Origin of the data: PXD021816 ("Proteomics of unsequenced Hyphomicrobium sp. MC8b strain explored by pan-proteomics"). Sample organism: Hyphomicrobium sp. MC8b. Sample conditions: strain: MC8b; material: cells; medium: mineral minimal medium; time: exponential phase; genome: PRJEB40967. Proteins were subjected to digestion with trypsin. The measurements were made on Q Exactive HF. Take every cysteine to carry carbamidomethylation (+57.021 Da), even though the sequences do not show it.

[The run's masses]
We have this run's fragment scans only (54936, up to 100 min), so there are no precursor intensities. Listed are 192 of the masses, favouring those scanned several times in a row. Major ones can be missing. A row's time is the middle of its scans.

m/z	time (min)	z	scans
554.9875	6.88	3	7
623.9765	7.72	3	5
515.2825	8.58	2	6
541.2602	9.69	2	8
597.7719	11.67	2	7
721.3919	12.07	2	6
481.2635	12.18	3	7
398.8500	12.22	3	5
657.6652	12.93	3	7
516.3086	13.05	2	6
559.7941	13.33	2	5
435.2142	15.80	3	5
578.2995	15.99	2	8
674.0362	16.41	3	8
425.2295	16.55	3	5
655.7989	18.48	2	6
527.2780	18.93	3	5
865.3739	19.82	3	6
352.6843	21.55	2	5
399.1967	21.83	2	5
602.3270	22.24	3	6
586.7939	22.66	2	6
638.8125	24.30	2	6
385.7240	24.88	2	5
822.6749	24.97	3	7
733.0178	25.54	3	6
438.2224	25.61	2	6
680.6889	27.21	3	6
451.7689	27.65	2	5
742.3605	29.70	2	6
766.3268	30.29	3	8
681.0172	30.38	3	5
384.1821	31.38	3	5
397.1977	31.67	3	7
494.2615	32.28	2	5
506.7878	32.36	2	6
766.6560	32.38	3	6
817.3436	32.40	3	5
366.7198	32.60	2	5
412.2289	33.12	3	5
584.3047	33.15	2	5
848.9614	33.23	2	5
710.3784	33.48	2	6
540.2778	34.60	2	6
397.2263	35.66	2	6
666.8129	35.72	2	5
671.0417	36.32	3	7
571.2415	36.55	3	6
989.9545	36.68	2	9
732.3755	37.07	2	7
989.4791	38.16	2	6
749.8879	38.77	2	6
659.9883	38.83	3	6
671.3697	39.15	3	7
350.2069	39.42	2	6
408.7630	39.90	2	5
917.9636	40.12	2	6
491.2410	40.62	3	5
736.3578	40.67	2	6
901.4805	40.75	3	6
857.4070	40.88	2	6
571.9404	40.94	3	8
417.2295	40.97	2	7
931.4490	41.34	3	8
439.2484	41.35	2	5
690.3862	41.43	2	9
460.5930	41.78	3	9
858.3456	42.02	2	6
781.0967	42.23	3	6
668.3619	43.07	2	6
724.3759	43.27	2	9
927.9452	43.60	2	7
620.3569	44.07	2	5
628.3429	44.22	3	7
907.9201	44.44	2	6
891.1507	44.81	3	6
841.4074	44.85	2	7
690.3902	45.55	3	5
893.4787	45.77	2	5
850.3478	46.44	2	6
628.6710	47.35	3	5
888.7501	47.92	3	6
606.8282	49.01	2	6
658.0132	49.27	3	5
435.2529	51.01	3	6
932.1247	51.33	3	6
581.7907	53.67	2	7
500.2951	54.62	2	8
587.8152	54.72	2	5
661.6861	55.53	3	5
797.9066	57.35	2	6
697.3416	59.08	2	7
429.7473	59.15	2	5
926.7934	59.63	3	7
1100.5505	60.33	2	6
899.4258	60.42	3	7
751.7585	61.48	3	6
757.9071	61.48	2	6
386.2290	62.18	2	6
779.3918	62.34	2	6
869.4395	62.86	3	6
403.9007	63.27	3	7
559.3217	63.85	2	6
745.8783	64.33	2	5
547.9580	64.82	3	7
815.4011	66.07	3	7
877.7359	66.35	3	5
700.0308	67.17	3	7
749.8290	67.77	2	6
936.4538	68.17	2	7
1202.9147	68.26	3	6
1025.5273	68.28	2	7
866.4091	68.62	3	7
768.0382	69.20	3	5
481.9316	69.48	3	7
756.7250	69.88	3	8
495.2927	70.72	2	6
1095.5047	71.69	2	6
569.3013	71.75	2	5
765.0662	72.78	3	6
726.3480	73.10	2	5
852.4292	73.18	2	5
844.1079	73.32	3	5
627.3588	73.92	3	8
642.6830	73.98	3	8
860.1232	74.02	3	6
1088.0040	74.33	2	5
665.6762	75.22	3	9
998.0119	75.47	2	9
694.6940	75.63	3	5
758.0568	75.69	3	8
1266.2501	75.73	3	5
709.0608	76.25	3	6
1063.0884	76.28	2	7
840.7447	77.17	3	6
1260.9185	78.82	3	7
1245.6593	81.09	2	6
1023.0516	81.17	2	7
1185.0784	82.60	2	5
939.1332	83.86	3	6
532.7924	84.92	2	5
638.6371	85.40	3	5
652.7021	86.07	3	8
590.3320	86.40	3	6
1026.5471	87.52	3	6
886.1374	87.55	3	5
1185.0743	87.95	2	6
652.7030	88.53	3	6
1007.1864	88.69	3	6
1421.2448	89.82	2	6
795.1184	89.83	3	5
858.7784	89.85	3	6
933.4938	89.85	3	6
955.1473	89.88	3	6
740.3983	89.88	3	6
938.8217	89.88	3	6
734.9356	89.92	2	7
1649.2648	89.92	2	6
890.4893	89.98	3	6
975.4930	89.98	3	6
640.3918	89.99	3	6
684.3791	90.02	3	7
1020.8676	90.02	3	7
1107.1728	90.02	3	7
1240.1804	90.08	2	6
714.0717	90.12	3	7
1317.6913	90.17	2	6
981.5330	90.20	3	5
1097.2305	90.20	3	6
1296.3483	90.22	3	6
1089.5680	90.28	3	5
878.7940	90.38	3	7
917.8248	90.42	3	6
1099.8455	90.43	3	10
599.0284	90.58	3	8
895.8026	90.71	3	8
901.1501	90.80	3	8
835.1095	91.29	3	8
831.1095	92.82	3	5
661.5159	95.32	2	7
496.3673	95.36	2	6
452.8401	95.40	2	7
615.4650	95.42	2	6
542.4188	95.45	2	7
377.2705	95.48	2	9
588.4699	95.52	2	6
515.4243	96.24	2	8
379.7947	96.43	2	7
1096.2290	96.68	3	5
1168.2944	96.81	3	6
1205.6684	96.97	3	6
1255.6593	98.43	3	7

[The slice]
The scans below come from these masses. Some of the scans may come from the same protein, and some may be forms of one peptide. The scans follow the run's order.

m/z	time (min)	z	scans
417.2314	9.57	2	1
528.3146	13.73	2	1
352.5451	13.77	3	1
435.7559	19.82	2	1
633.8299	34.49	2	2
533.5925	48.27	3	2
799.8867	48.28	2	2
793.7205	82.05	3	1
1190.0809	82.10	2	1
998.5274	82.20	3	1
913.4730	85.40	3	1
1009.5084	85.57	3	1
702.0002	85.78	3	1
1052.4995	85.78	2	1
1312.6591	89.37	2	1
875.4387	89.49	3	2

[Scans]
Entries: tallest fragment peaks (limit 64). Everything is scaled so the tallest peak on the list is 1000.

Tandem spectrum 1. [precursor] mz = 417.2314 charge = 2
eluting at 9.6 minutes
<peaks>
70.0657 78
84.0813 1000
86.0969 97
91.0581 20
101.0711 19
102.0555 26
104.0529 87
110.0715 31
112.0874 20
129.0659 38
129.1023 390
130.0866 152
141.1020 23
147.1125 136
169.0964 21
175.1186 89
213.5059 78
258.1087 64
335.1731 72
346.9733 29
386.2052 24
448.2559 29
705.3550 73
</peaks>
Fragment annotation: 84.08 [imm(K-17)], 86.10 [imm(L/I)], 102.06 [imm(E)], 104.05 [imm(M)], 129.10 [y1-18], 130.09 [y1-17], 147.11 [y1], 169.10 [b2-17], 258.11 [internal-GAE], 335.17 [y3], 386.21 [b4], 448.26 [y4], 705.36 [y7]
Best candidate: KGAEIGMK - fairly high

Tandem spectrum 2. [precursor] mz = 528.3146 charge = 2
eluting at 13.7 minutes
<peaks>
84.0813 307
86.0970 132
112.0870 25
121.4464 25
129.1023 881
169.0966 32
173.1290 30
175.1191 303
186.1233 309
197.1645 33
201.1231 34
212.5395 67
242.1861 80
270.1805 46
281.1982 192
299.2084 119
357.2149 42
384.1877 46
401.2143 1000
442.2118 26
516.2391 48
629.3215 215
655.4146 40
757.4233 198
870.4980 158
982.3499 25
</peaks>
Fragment annotation: 84.08 [imm(K-17)], 86.10 [imm(L/I)], 112.09 [imm(R-17)], 169.10 [b2-17], 175.12 [y1], 186.12 [b2], 242.19 [internal-KL], 281.20 [b3-18], 299.21 [b3], 357.21 [internal-KLD], 384.19 [y3-17], 401.21 [y3], 516.24 [y4], 629.32 [y5], 655.41 [b6], 757.42 [y6], 870.50 [y7]
Best candidate: GKLKLDPER - high

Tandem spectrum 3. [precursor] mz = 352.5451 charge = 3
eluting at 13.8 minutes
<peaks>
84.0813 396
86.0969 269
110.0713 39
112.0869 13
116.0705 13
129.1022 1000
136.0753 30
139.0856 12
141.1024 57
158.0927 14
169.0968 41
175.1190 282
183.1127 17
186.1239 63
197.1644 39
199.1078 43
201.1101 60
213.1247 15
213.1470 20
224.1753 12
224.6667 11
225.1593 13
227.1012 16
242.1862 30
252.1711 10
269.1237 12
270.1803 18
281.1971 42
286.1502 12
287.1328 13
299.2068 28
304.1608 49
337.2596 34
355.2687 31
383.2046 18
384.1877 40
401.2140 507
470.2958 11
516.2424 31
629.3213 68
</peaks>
The same neutral mass as scan 2, at another charge and at about the same time. Shared peaks include that scan's b2, b3, y1, y3, y4 and y5.
Fragment annotation: 84.08 [imm(K-17)], 86.10 [imm(L/I)], 112.09 [imm(R-17)], 141.10 [b3-18^2], 158.09 [y1-17], 169.10 [b2-17], 175.12 [y1], 186.12 [b2], 199.11 [internal-PE-28], 201.11 [y3^2], 227.10 [internal-PE], 242.19 [internal-KL], 281.20 [b3-18], 286.15 [y2-18], 287.13 [y2-17], 299.21 [b3], 304.16 [y2], 355.27 [internal-LKL], 383.20 [y3-18], 384.19 [y3-17], 401.21 [y3], 470.30 [internal-LKLD], 516.24 [y4], 629.32 [y5]
Best candidate: GKLKLDPER - high

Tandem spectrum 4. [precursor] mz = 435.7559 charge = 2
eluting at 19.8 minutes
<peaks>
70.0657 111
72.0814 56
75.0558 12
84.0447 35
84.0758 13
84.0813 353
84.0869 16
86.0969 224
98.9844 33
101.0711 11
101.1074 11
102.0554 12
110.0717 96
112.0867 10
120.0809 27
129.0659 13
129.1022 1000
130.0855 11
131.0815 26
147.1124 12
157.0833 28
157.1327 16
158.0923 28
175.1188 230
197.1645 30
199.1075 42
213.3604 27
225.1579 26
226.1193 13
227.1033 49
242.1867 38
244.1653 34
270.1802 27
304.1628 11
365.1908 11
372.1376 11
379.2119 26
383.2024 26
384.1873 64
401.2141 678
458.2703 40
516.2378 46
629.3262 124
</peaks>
Relative to scan 3, this peptide measures about 185.12 Da lighter. Recurring here: scan 3's y1, y2, y3, y4 and y5.
Fragment annotation: 70.07 [imm(P)], 84.04 [imm(E-18)], 84.08 [imm(K-17)], 86.10 [imm(L/I)], 101.11 [imm(K)], 102.06 [imm(E)], 112.09 [imm(R-17)], 158.09 [y1-17], 175.12 [y1], 199.11 [internal-PE-28], 225.16 [b2-17], 227.10 [internal-PE], 242.19 [b2], 304.16 [y2], 379.21 [y6^2], 383.20 [y3-18], 384.19 [y3-17], 401.21 [y3], 516.24 [y4], 629.33 [y5]
Best candidate: LKLDPER - high

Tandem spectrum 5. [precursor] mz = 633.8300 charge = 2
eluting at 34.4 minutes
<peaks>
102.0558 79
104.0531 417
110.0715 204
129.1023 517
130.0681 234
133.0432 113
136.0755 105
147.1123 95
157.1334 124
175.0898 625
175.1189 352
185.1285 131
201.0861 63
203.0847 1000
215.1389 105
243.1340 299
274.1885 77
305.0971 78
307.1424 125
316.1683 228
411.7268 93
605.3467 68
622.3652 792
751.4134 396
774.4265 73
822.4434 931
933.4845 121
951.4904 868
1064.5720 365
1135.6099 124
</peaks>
Fragment annotation: 102.06 [imm(E)], 104.05 [imm(M)], 136.08 [imm(Y)], 157.13 [internal-AL-28], 175.09 [a2], 175.12 [y1], 185.13 [internal-AL], 201.09 [internal-EA], 203.08 [b2], 215.14 [internal-LE-28], 243.13 [internal-LE], 274.19 [y2], 316.17 [b3], 411.73 [y7^2], 605.35 [y5-17], 622.37 [y5], 751.41 [y6], 822.44 [y7], 933.48 [y8-18], 951.49 [y8], 1064.57 [y9], 1135.61 [y10]
Best candidate: MALEAEGYKVR - high

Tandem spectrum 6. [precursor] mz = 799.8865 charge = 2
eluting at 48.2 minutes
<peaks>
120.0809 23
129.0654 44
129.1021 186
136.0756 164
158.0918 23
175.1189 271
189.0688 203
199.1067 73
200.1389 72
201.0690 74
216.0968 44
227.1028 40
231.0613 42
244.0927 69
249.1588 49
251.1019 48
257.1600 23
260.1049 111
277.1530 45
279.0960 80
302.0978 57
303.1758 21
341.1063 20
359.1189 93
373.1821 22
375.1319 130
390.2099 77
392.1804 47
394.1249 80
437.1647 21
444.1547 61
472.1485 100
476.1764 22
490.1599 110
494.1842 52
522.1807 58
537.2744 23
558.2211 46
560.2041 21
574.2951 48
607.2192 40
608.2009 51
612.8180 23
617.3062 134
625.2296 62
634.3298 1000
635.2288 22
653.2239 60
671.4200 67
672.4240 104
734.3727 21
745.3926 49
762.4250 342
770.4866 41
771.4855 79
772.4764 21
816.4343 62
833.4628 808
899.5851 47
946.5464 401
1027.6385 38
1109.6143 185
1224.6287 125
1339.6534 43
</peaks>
Fragment annotation: 120.08 [imm(F)], 129.07 [internal-GA], 136.08 [imm(Y)], 158.09 [y1-17], 175.12 [y1], 189.07 [b2], 200.14 [internal-AK], 216.10 [internal-SQ], 231.06 [internal-DD], 244.09 [internal-GAD], 249.16 [internal-YI-28], 251.10 [internal-DY-28], 260.10 [b3], 277.15 [internal-YI], 279.10 [internal-DY], 302.10 [internal-ADD], 303.18 [y2], 359.12 [internal-GADD], 373.18 [y3-17], 375.13 [b4], 390.21 [y3], 392.18 [internal-DYI], 394.12 [internal-DDY], 472.15 [b5-18], 490.16 [b5], 537.27 [y4], 612.82 [y10^2], 617.31 [y5-17], 625.23 [a6], 634.33 [y5], 653.22 [b6], 734.37 [y13^2], 745.39 [y6-17], 762.43 [y6], 816.43 [y7-17], 833.46 [y7], 946.55 [y8], 1109.61 [y9], 1224.63 [y10], 1339.65 [y11]
Best candidate: MGADDYIAKPFSQR - high

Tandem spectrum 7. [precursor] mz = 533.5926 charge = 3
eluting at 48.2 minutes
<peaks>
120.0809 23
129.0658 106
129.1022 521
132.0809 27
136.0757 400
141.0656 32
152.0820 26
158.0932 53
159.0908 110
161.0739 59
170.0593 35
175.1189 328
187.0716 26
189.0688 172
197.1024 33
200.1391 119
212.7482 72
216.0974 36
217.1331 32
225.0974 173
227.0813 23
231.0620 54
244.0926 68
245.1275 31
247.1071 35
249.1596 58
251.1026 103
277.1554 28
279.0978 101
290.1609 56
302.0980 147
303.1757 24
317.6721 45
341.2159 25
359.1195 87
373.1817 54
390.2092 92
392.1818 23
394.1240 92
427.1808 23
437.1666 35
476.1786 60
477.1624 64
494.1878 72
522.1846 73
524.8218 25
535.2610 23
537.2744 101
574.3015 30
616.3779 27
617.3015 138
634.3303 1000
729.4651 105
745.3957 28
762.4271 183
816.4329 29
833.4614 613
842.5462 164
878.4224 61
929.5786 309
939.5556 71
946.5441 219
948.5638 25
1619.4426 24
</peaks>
The same neutral mass as scan 6, in a different charge state and at about the same time. The peaks in common include scan 6's y1, y2, y3, y4, y5, y6, y7 and y8.
Fragment annotation: 120.08 [imm(F)], 129.07 [internal-GA], 136.08 [imm(Y)], 158.09 [y1-17], 161.07 [a2], 175.12 [y1], 187.07 [internal-AD], 189.07 [b2], 200.14 [internal-AK], 216.10 [internal-SQ], 217.13 [internal-PF-28], 231.06 [internal-DD], 244.09 [internal-GAD], 245.13 [internal-PF], 249.16 [internal-YI-28], 251.10 [internal-DY-28], 277.16 [internal-YI], 279.10 [internal-DY], 302.10 [internal-ADD], 303.18 [y2], 317.67 [y5^2], 359.12 [internal-GADD], 373.18 [y3-17], 390.21 [y3], 392.18 [internal-DYI], 394.12 [internal-DDY], 537.27 [y4], 617.30 [y5-17], 634.33 [y5], 745.40 [y6-17], 762.43 [y6], 816.43 [y7-17], 833.46 [y7], 946.54 [y8]
Best candidate: MGADDYIAKPFSQR - high

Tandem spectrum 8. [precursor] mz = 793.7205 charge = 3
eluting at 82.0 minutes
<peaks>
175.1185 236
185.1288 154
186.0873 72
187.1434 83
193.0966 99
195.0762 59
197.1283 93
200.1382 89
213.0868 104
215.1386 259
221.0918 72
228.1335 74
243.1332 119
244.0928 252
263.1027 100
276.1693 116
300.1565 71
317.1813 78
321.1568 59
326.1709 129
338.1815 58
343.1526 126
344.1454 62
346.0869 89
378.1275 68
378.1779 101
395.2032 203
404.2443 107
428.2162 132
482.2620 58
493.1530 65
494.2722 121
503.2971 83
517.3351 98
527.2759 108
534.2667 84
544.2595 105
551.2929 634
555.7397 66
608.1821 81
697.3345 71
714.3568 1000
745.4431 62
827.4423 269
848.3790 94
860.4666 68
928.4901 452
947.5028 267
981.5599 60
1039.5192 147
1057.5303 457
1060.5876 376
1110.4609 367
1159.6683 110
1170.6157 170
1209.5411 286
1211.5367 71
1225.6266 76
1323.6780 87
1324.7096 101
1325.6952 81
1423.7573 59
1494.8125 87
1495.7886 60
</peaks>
Fragment annotation: 175.12 [y1], 187.14 [internal-TL-28], 193.10 [internal-YG-28], 197.13 [internal-TL-18], 200.14 [internal-QV-28], 215.14 [internal-TL], 221.09 [internal-YG], 228.13 [internal-QV], 243.13 [internal-IE], 263.10 [internal-DF], 276.17 [b2], 321.16 [y2-17], 338.18 [y2], 346.09 [internal-DDD], 378.13 [internal-DDF], 378.18 [y3-17], 395.20 [y3], 493.15 [internal-DDDF], 494.27 [y4], 503.30 [b4], 534.27 [y5-17], 551.29 [y5], 555.74 [b9^2], 697.33 [y6-17], 714.36 [y6], 827.44 [y7], 848.38 [b7], 928.49 [y8], 1039.52 [y9-18], 1057.53 [y9], 1170.62 [y10], 1209.54 [b10]
Best candidate: FKQVDDDFDVIETLYGVGYR - high

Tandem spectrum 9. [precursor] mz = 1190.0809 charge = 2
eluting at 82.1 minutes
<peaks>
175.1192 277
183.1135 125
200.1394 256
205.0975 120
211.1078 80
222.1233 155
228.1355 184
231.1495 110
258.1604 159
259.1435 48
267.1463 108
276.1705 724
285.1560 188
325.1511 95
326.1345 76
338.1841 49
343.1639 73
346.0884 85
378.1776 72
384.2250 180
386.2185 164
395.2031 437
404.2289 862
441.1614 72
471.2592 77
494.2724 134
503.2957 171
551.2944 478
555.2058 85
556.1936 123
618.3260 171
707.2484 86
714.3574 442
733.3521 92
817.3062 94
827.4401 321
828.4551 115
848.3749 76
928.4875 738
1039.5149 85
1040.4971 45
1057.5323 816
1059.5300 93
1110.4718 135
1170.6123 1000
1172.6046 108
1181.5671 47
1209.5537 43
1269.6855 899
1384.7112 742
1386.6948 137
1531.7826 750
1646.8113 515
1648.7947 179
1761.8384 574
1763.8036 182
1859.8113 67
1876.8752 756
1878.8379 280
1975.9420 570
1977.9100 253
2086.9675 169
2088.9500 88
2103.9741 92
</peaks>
The same neutral mass as scan 8, at another charge and at about the same time. Shared peaks include that scan's y3, y4, y5, y6, y7, y8, y9 and y10.
Fragment annotation: 175.12 [y1], 200.14 [internal-QV-28], 228.14 [internal-QV], 258.16 [b2-18], 259.14 [b2-17], 276.17 [b2], 338.18 [y2], 343.16 [internal-QVD], 346.09 [internal-DDD], 378.18 [y3-17], 386.22 [b3-18], 395.20 [y3], 404.23 [b3], 471.26 [internal-KQVD], 494.27 [y4], 503.30 [b4], 551.29 [y5], 618.33 [b5], 714.36 [y6], 733.35 [b6], 827.44 [y7], 848.37 [b7], 928.49 [y8], 1039.51 [y9-18], 1040.50 [y9-17], 1057.53 [y9], 1110.47 [b9], 1170.61 [y10], 1181.57 [precursor-17^2], 1209.55 [b10], 1269.69 [y11], 1384.71 [y12], 1531.78 [y13], 1646.81 [y14], 1648.79 [b14-17], 1761.84 [y15], 1876.88 [y16], 1975.94 [y17], 2086.97 [y18-17], 2103.97 [y18]
Best candidate: FKQVDDDFDVIETLYGVGYR - high

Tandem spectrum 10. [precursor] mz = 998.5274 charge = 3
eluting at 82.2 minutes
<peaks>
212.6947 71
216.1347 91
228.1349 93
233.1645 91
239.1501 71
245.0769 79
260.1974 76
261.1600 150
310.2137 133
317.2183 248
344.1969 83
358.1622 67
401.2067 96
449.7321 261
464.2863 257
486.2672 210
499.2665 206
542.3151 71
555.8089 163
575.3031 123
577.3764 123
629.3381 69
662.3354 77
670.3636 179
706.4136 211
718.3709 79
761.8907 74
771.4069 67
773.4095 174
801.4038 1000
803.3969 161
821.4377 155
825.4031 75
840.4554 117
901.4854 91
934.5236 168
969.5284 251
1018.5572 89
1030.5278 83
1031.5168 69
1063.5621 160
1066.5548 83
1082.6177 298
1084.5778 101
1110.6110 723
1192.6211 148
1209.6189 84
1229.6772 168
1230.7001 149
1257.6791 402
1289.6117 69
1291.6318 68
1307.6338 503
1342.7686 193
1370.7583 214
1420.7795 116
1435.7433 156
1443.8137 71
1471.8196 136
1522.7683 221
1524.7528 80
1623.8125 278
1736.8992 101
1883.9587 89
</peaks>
Fragment annotation: 216.13 [internal-SK], 233.16 [internal-IF-28], 239.15 [b2-17], 245.08 [internal-DE], 260.20 [y2], 261.16 [internal-IF], 310.21 [internal-PVI], 317.22 [y3], 358.16 [internal-EID], 401.21 [b7^2], 449.73 [b8^2], 464.29 [y4], 499.27 [b9^2], 555.81 [b10^2], 577.38 [y5], 629.34 [b11^2], 670.36 [b6], 706.41 [y6], 718.37 [y12^2], 761.89 [y13^2], 771.41 [b14-17^2], 773.41 [a7], 801.40 [b7], 803.40 [y14-18^2], 821.44 [y7], 901.49 [b16^2], 934.52 [y8], 1030.53 [b18^2], 1063.56 [y9], 1082.62 [a10], 1110.61 [b10], 1192.62 [y10], 1229.68 [a11], 1257.68 [b11], 1307.63 [y11], 1342.77 [a12], 1370.76 [b12], 1435.74 [y12], 1443.81 [a13], 1471.82 [b13], 1522.77 [y13], 1623.81 [y14], 1736.90 [y15], 1883.96 [y16]
Best candidate: VRQQSAMPVIFLTSKDEEIDELFGLK - high

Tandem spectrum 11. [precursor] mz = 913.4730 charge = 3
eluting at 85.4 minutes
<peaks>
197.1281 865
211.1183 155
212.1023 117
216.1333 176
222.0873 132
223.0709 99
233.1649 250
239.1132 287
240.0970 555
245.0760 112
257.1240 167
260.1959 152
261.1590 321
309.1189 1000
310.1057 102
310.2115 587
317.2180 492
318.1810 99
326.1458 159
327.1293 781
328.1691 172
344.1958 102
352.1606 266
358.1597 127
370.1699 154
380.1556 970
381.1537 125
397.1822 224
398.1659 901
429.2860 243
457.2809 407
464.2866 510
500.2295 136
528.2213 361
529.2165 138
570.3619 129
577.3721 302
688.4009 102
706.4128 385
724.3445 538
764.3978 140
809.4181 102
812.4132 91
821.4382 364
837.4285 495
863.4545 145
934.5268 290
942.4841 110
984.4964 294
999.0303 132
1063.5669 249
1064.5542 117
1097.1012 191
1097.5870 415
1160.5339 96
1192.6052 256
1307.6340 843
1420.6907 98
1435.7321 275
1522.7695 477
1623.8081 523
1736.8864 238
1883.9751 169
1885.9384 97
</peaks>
Relative to scan 10, this peptide measures about 255.16 Da lighter. Recurring here: scan 10's y9, y10, y11, y12, y13, y14, y15 and y16.
Fragment annotation: 197.13 [internal-PV], 216.13 [internal-SK], 233.16 [internal-IF-28], 239.11 [b2-18], 240.10 [b2-17], 245.08 [internal-DE], 257.12 [b2], 260.20 [y2], 261.16 [internal-IF], 310.21 [internal-PVI], 317.22 [y3], 318.18 [internal-LFG], 326.15 [b3-18], 327.13 [b3-17], 328.17 [internal-MPV], 358.16 [internal-EID], 397.18 [b4-18], 398.17 [b4-17], 457.28 [internal-PVIF], 464.29 [y4], 528.22 [b5-18], 570.36 [internal-PVIFL], 577.37 [y5], 688.40 [y6-18], 706.41 [y6], 724.34 [b7-18], 812.41 [y14^2], 821.44 [y7], 837.43 [b8-18], 934.53 [y8], 942.48 [y16^2], 984.50 [b9-18], 999.03 [y17^2], 1063.57 [y9], 1097.10 [y19^2], 1097.59 [b10-18], 1192.61 [y10], 1307.63 [y11], 1435.73 [y12], 1522.77 [y13], 1623.81 [y14], 1736.89 [y15], 1883.98 [y16]
Best candidate: QQSAMPVIFLTSKDEEIDELFGLK - high

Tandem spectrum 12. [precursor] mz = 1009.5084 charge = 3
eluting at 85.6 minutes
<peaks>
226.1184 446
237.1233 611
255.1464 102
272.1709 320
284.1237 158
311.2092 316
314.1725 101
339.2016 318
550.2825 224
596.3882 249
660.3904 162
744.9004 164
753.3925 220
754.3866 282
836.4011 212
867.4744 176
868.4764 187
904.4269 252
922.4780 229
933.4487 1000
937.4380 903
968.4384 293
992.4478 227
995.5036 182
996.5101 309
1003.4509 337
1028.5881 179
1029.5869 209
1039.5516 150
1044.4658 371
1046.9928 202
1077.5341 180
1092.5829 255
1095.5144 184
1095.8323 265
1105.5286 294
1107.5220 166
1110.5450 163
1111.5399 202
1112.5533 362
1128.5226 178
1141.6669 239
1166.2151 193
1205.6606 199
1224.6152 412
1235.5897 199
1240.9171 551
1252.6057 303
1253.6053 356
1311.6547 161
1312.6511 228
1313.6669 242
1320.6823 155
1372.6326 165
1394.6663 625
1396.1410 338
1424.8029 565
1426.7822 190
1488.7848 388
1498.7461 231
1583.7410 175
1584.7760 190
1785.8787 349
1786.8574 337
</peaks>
Fragment annotation: 237.12 [a2], 255.15 [y2-17], 272.17 [y2], 596.39 [y5-64], 660.39 [y5], 744.90 [y13^2], 922.48 [y7], 1028.59 [y9-64], 1029.59 [y9-64 isotope], 1092.58 [y9], 1141.67 [y10-64], 1205.66 [y10], 1320.68 [y11], 1488.78 [y13]
Best candidate: TYGDGVSALEALTEEPADLGIFDIKM[Oxidation]PR isolated at M+2 - fairly high

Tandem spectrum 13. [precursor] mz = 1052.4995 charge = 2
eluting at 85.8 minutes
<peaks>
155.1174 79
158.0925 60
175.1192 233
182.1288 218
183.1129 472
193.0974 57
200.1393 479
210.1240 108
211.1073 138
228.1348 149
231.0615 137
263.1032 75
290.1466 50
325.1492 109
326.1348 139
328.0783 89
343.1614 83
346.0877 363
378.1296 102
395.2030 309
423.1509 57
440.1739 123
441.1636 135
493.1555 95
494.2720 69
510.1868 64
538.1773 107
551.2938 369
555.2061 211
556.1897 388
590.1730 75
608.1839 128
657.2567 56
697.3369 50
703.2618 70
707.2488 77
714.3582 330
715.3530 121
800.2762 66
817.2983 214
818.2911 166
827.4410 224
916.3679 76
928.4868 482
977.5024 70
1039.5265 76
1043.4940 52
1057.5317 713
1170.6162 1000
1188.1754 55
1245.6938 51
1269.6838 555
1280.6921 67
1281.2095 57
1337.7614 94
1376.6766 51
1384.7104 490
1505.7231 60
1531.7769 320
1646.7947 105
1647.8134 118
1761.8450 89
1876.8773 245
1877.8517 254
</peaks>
Relative to scan 8, this peptide measures about 275.16 Da lighter. The peaks in common include scan 8's y3, y4, y5, y6, y7, y8, y9 and y10. Moved by the same mass: that scan's b4 to 228.13 (b2 here).
Fragment annotation: 158.09 [y1-17], 175.12 [y1], 200.14 [a2], 210.12 [b2-18], 211.11 [b2-17], 228.13 [b2], 231.06 [internal-DD], 263.10 [internal-DF], 325.15 [b3-18], 326.13 [b3-17], 343.16 [b3], 346.09 [internal-DDD], 378.13 [internal-DDF], 395.20 [y3], 440.17 [b4-18], 441.16 [b4-17], 493.16 [internal-DDDF], 494.27 [y4], 551.29 [y5], 555.21 [b5-18], 556.19 [b5-17], 697.34 [y6-17], 703.26 [b6-17], 714.36 [y6], 817.30 [b7-18], 818.29 [b7-17], 827.44 [y7], 916.37 [b8-18], 928.49 [y8], 1039.53 [y9-18], 1043.49 [precursor-18^2], 1057.53 [y9], 1170.62 [y10], 1269.68 [y11], 1384.71 [y12], 1531.78 [y13], 1646.79 [y14], 1761.85 [y15]
Best candidate: QVDDDFDVIETLYGVGYR - high

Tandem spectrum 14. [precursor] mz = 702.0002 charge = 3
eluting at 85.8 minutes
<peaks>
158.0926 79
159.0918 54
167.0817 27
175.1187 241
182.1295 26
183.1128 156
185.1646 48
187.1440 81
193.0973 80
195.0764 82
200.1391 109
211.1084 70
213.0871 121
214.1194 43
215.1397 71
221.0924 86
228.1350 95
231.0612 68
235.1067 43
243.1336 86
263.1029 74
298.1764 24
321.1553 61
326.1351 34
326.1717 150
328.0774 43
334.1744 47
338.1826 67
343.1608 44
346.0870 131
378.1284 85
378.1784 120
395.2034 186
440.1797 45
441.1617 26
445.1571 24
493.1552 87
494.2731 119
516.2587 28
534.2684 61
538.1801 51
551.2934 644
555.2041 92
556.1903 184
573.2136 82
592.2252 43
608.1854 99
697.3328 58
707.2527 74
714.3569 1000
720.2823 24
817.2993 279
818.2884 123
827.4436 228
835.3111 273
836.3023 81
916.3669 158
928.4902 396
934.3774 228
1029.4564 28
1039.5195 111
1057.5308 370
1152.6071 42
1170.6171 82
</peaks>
Same neutral mass as scan 13, in a different charge state and at about the same time. The peaks in common include that scan's y3, y4, y5, y6, y7, y8, y9 and y10.
Fragment annotation: 158.09 [y1-17], 175.12 [y1], 187.14 [internal-TL-28], 193.10 [internal-YG-28], 200.14 [a2], 211.11 [b2-17], 214.12 [internal-GVG], 215.14 [internal-TL], 221.09 [internal-YG], 228.14 [b2], 231.06 [internal-DD], 235.11 [internal-DF-28], 243.13 [internal-IE], 263.10 [internal-DF], 321.16 [y2-17], 326.14 [b3-17], 334.17 [internal-LYG], 338.18 [y2], 343.16 [b3], 346.09 [internal-DDD], 378.13 [internal-DDF], 378.18 [y3-17], 395.20 [y3], 440.18 [b4-18], 441.16 [b4-17], 445.16 [internal-VDDD], 493.16 [internal-DDDF], 494.27 [y4], 534.27 [y5-17], 551.29 [y5], 555.20 [b5-18], 556.19 [b5-17], 573.21 [b5], 697.33 [y6-17], 714.36 [y6], 720.28 [b6], 817.30 [b7-18], 818.29 [b7-17], 827.44 [y7], 835.31 [b7], 916.37 [b8-18], 928.49 [y8], 934.38 [b8], 1029.46 [b9-18], 1039.52 [y9-18], 1057.53 [y9], 1152.61 [y10-18], 1170.62 [y10]
Best candidate: QVDDDFDVIETLYGVGYR - high

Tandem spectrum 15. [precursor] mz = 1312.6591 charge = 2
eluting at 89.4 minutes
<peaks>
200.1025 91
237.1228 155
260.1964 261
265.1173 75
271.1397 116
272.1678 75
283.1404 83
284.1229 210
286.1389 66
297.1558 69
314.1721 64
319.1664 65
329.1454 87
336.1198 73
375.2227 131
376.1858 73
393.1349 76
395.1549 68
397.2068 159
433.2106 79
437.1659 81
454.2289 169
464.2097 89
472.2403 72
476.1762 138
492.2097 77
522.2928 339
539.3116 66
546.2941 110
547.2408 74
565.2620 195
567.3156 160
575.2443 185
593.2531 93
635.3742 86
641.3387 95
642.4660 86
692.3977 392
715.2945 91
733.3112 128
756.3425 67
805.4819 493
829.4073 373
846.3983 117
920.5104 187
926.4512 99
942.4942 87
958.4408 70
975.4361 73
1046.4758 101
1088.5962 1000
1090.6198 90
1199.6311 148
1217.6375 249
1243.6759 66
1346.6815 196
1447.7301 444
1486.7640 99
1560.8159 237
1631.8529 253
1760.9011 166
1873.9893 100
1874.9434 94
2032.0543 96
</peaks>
Fragment annotation: 237.12 [a2], 260.20 [y2], 265.12 [b2], 284.12 [internal-PAD], 286.14 [internal-DLG], 314.17 [internal-ALE], 329.15 [internal-GDGV], 336.12 [internal-YGD], 375.22 [y3], 376.19 [internal-IFD], 397.21 [internal-PADL], 433.21 [internal-GIFD], 437.17 [b4], 454.23 [internal-PADLG], 476.18 [b5-18], 522.29 [y4], 565.26 [a6], 567.32 [internal-PADLGI], 575.24 [b6-18], 593.25 [b6], 635.37 [y5], 692.40 [y6], 733.31 [b8-18], 805.48 [y7], 846.40 [b9-18], 920.51 [y8], 975.44 [b10-18], 1046.48 [b11-18], 1088.60 [y10], 1199.63 [y11-18], 1217.64 [y11], 1346.68 [y12], 1447.73 [y13], 1560.82 [y14], 1631.85 [y15], 1760.90 [y16], 1873.99 [y17], 2032.05 [y19]
Best candidate: TYGDGVSALEALTEEPADLGIFDIK - high

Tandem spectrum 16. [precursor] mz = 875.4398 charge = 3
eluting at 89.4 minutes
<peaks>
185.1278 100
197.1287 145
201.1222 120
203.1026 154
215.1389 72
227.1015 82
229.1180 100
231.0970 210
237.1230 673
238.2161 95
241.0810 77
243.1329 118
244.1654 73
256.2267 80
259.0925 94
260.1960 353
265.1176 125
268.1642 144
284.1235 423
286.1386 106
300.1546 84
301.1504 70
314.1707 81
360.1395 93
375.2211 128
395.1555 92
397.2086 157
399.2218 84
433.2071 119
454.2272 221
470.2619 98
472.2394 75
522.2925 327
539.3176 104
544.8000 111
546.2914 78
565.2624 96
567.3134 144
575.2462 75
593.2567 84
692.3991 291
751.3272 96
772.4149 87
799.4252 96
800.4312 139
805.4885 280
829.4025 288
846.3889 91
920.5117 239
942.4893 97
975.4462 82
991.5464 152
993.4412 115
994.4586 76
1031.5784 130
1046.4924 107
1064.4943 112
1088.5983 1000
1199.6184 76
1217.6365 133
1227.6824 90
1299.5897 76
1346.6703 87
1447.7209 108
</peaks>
Same neutral mass as scan 15, at another charge and at about the same time. Shared peaks include scan 15's y4, y6, y7, y8, y10, y11, y12 and y13.
Fragment annotation: 185.13 [internal-AL], 197.13 [internal-LT-18], 201.12 [internal-DL-28], 203.10 [internal-TE-28], 215.14 [internal-LT], 227.10 [internal-EP], 229.12 [internal-DL], 231.10 [internal-TE], 237.12 [a2], 241.08 [internal-EE-18], 243.13 [internal-LE], 259.09 [internal-EE], 260.20 [y2], 265.12 [b2], 284.12 [internal-PAD], 286.14 [internal-DLG], 300.15 [internal-ADL], 314.17 [internal-ALE], 360.14 [internal-TEE], 375.22 [y3], 397.21 [internal-PADL], 399.22 [internal-DLGI], 433.21 [internal-GIFD], 454.23 [internal-PADLG], 522.29 [y4], 544.80 [y10^2], 565.26 [a6], 567.31 [internal-PADLGI], 575.25 [b6-18], 593.26 [b6], 692.40 [y6], 751.33 [b8], 805.49 [y7], 846.39 [b9-18], 920.51 [y8], 975.45 [b10-18], 991.55 [y9], 993.44 [b10], 1046.49 [b11-18], 1064.49 [b11], 1088.60 [y10], 1199.62 [y11-18], 1217.64 [y11], 1346.67 [y12], 1447.72 [y13]
Best candidate: TYGDGVSALEALTEEPADLGIFDIK - high

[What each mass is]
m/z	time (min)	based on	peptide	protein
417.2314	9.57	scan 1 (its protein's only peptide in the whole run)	KGAEIGMK	DUF2059 domain-containing protein (A0A1I7NWS0) (rests on one peptide)
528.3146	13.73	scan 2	GKLKLDPER	Two component transcriptional regulator, winged helix family (A0A1I7MV67)
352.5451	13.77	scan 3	GKLKLDPER	Two component transcriptional regulator, winged helix family (A0A1I7MV67)
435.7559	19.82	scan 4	LKLDPER	Two component transcriptional regulator, winged helix family (A0A1I7MV67)
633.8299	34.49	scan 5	MALEAEGYKVR	Two component transcriptional regulator, winged helix family (A0A1I7MV67)
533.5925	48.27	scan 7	MGADDYIAKPFSQR	Two component transcriptional regulator, winged helix family (A0A1I7MV67)
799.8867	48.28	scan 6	MGADDYIAKPFSQR	Two component transcriptional regulator, winged helix family (A0A1I7MV67)
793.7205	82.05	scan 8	FKQVDDDFDVIETLYGVGYR	Two component transcriptional regulator, winged helix family (A0A1I7MV67)
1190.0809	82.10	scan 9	FKQVDDDFDVIETLYGVGYR	Two component transcriptional regulator, winged helix family (A0A1I7MV67)
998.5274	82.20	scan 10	VRQQSAMPVIFLTSKDEEIDELFGLK	Two component transcriptional regulator, winged helix family (A0A1I7MV67)
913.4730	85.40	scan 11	QQSAMPVIFLTSKDEEIDELFGLK	Two component transcriptional regulator, winged helix family (A0A1I7MV67)
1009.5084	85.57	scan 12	TYGDGVSALEALTEEPADLGIFDIKM[Oxidation]PR isolated at M+2	Two component transcriptional regulator, winged helix family (A0A1I7MV67)
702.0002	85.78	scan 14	QVDDDFDVIETLYGVGYR	Two component transcriptional regulator, winged helix family (A0A1I7MV67)
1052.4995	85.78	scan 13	QVDDDFDVIETLYGVGYR	Two component transcriptional regulator, winged helix family (A0A1I7MV67)
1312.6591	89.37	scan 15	TYGDGVSALEALTEEPADLGIFDIK	Two component transcriptional regulator, winged helix family (A0A1I7MV67)
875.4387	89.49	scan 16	TYGDGVSALEALTEEPADLGIFDIK	Two component transcriptional regulator, winged helix family (A0A1I7MV67)

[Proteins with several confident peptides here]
- Scans 2, 3, 4, 5, 6, 7, 8, 9, 10, 11, 12, 13, 14, 15 and 16: 10 peptides of Two component transcriptional regulator, winged helix family (SAMN04488557_0409, A0A1I7MV67, Hyphomicrobium facile). These scans cover residues 22-60, 70-109, 141-149 and 212-231 of its 234 residues.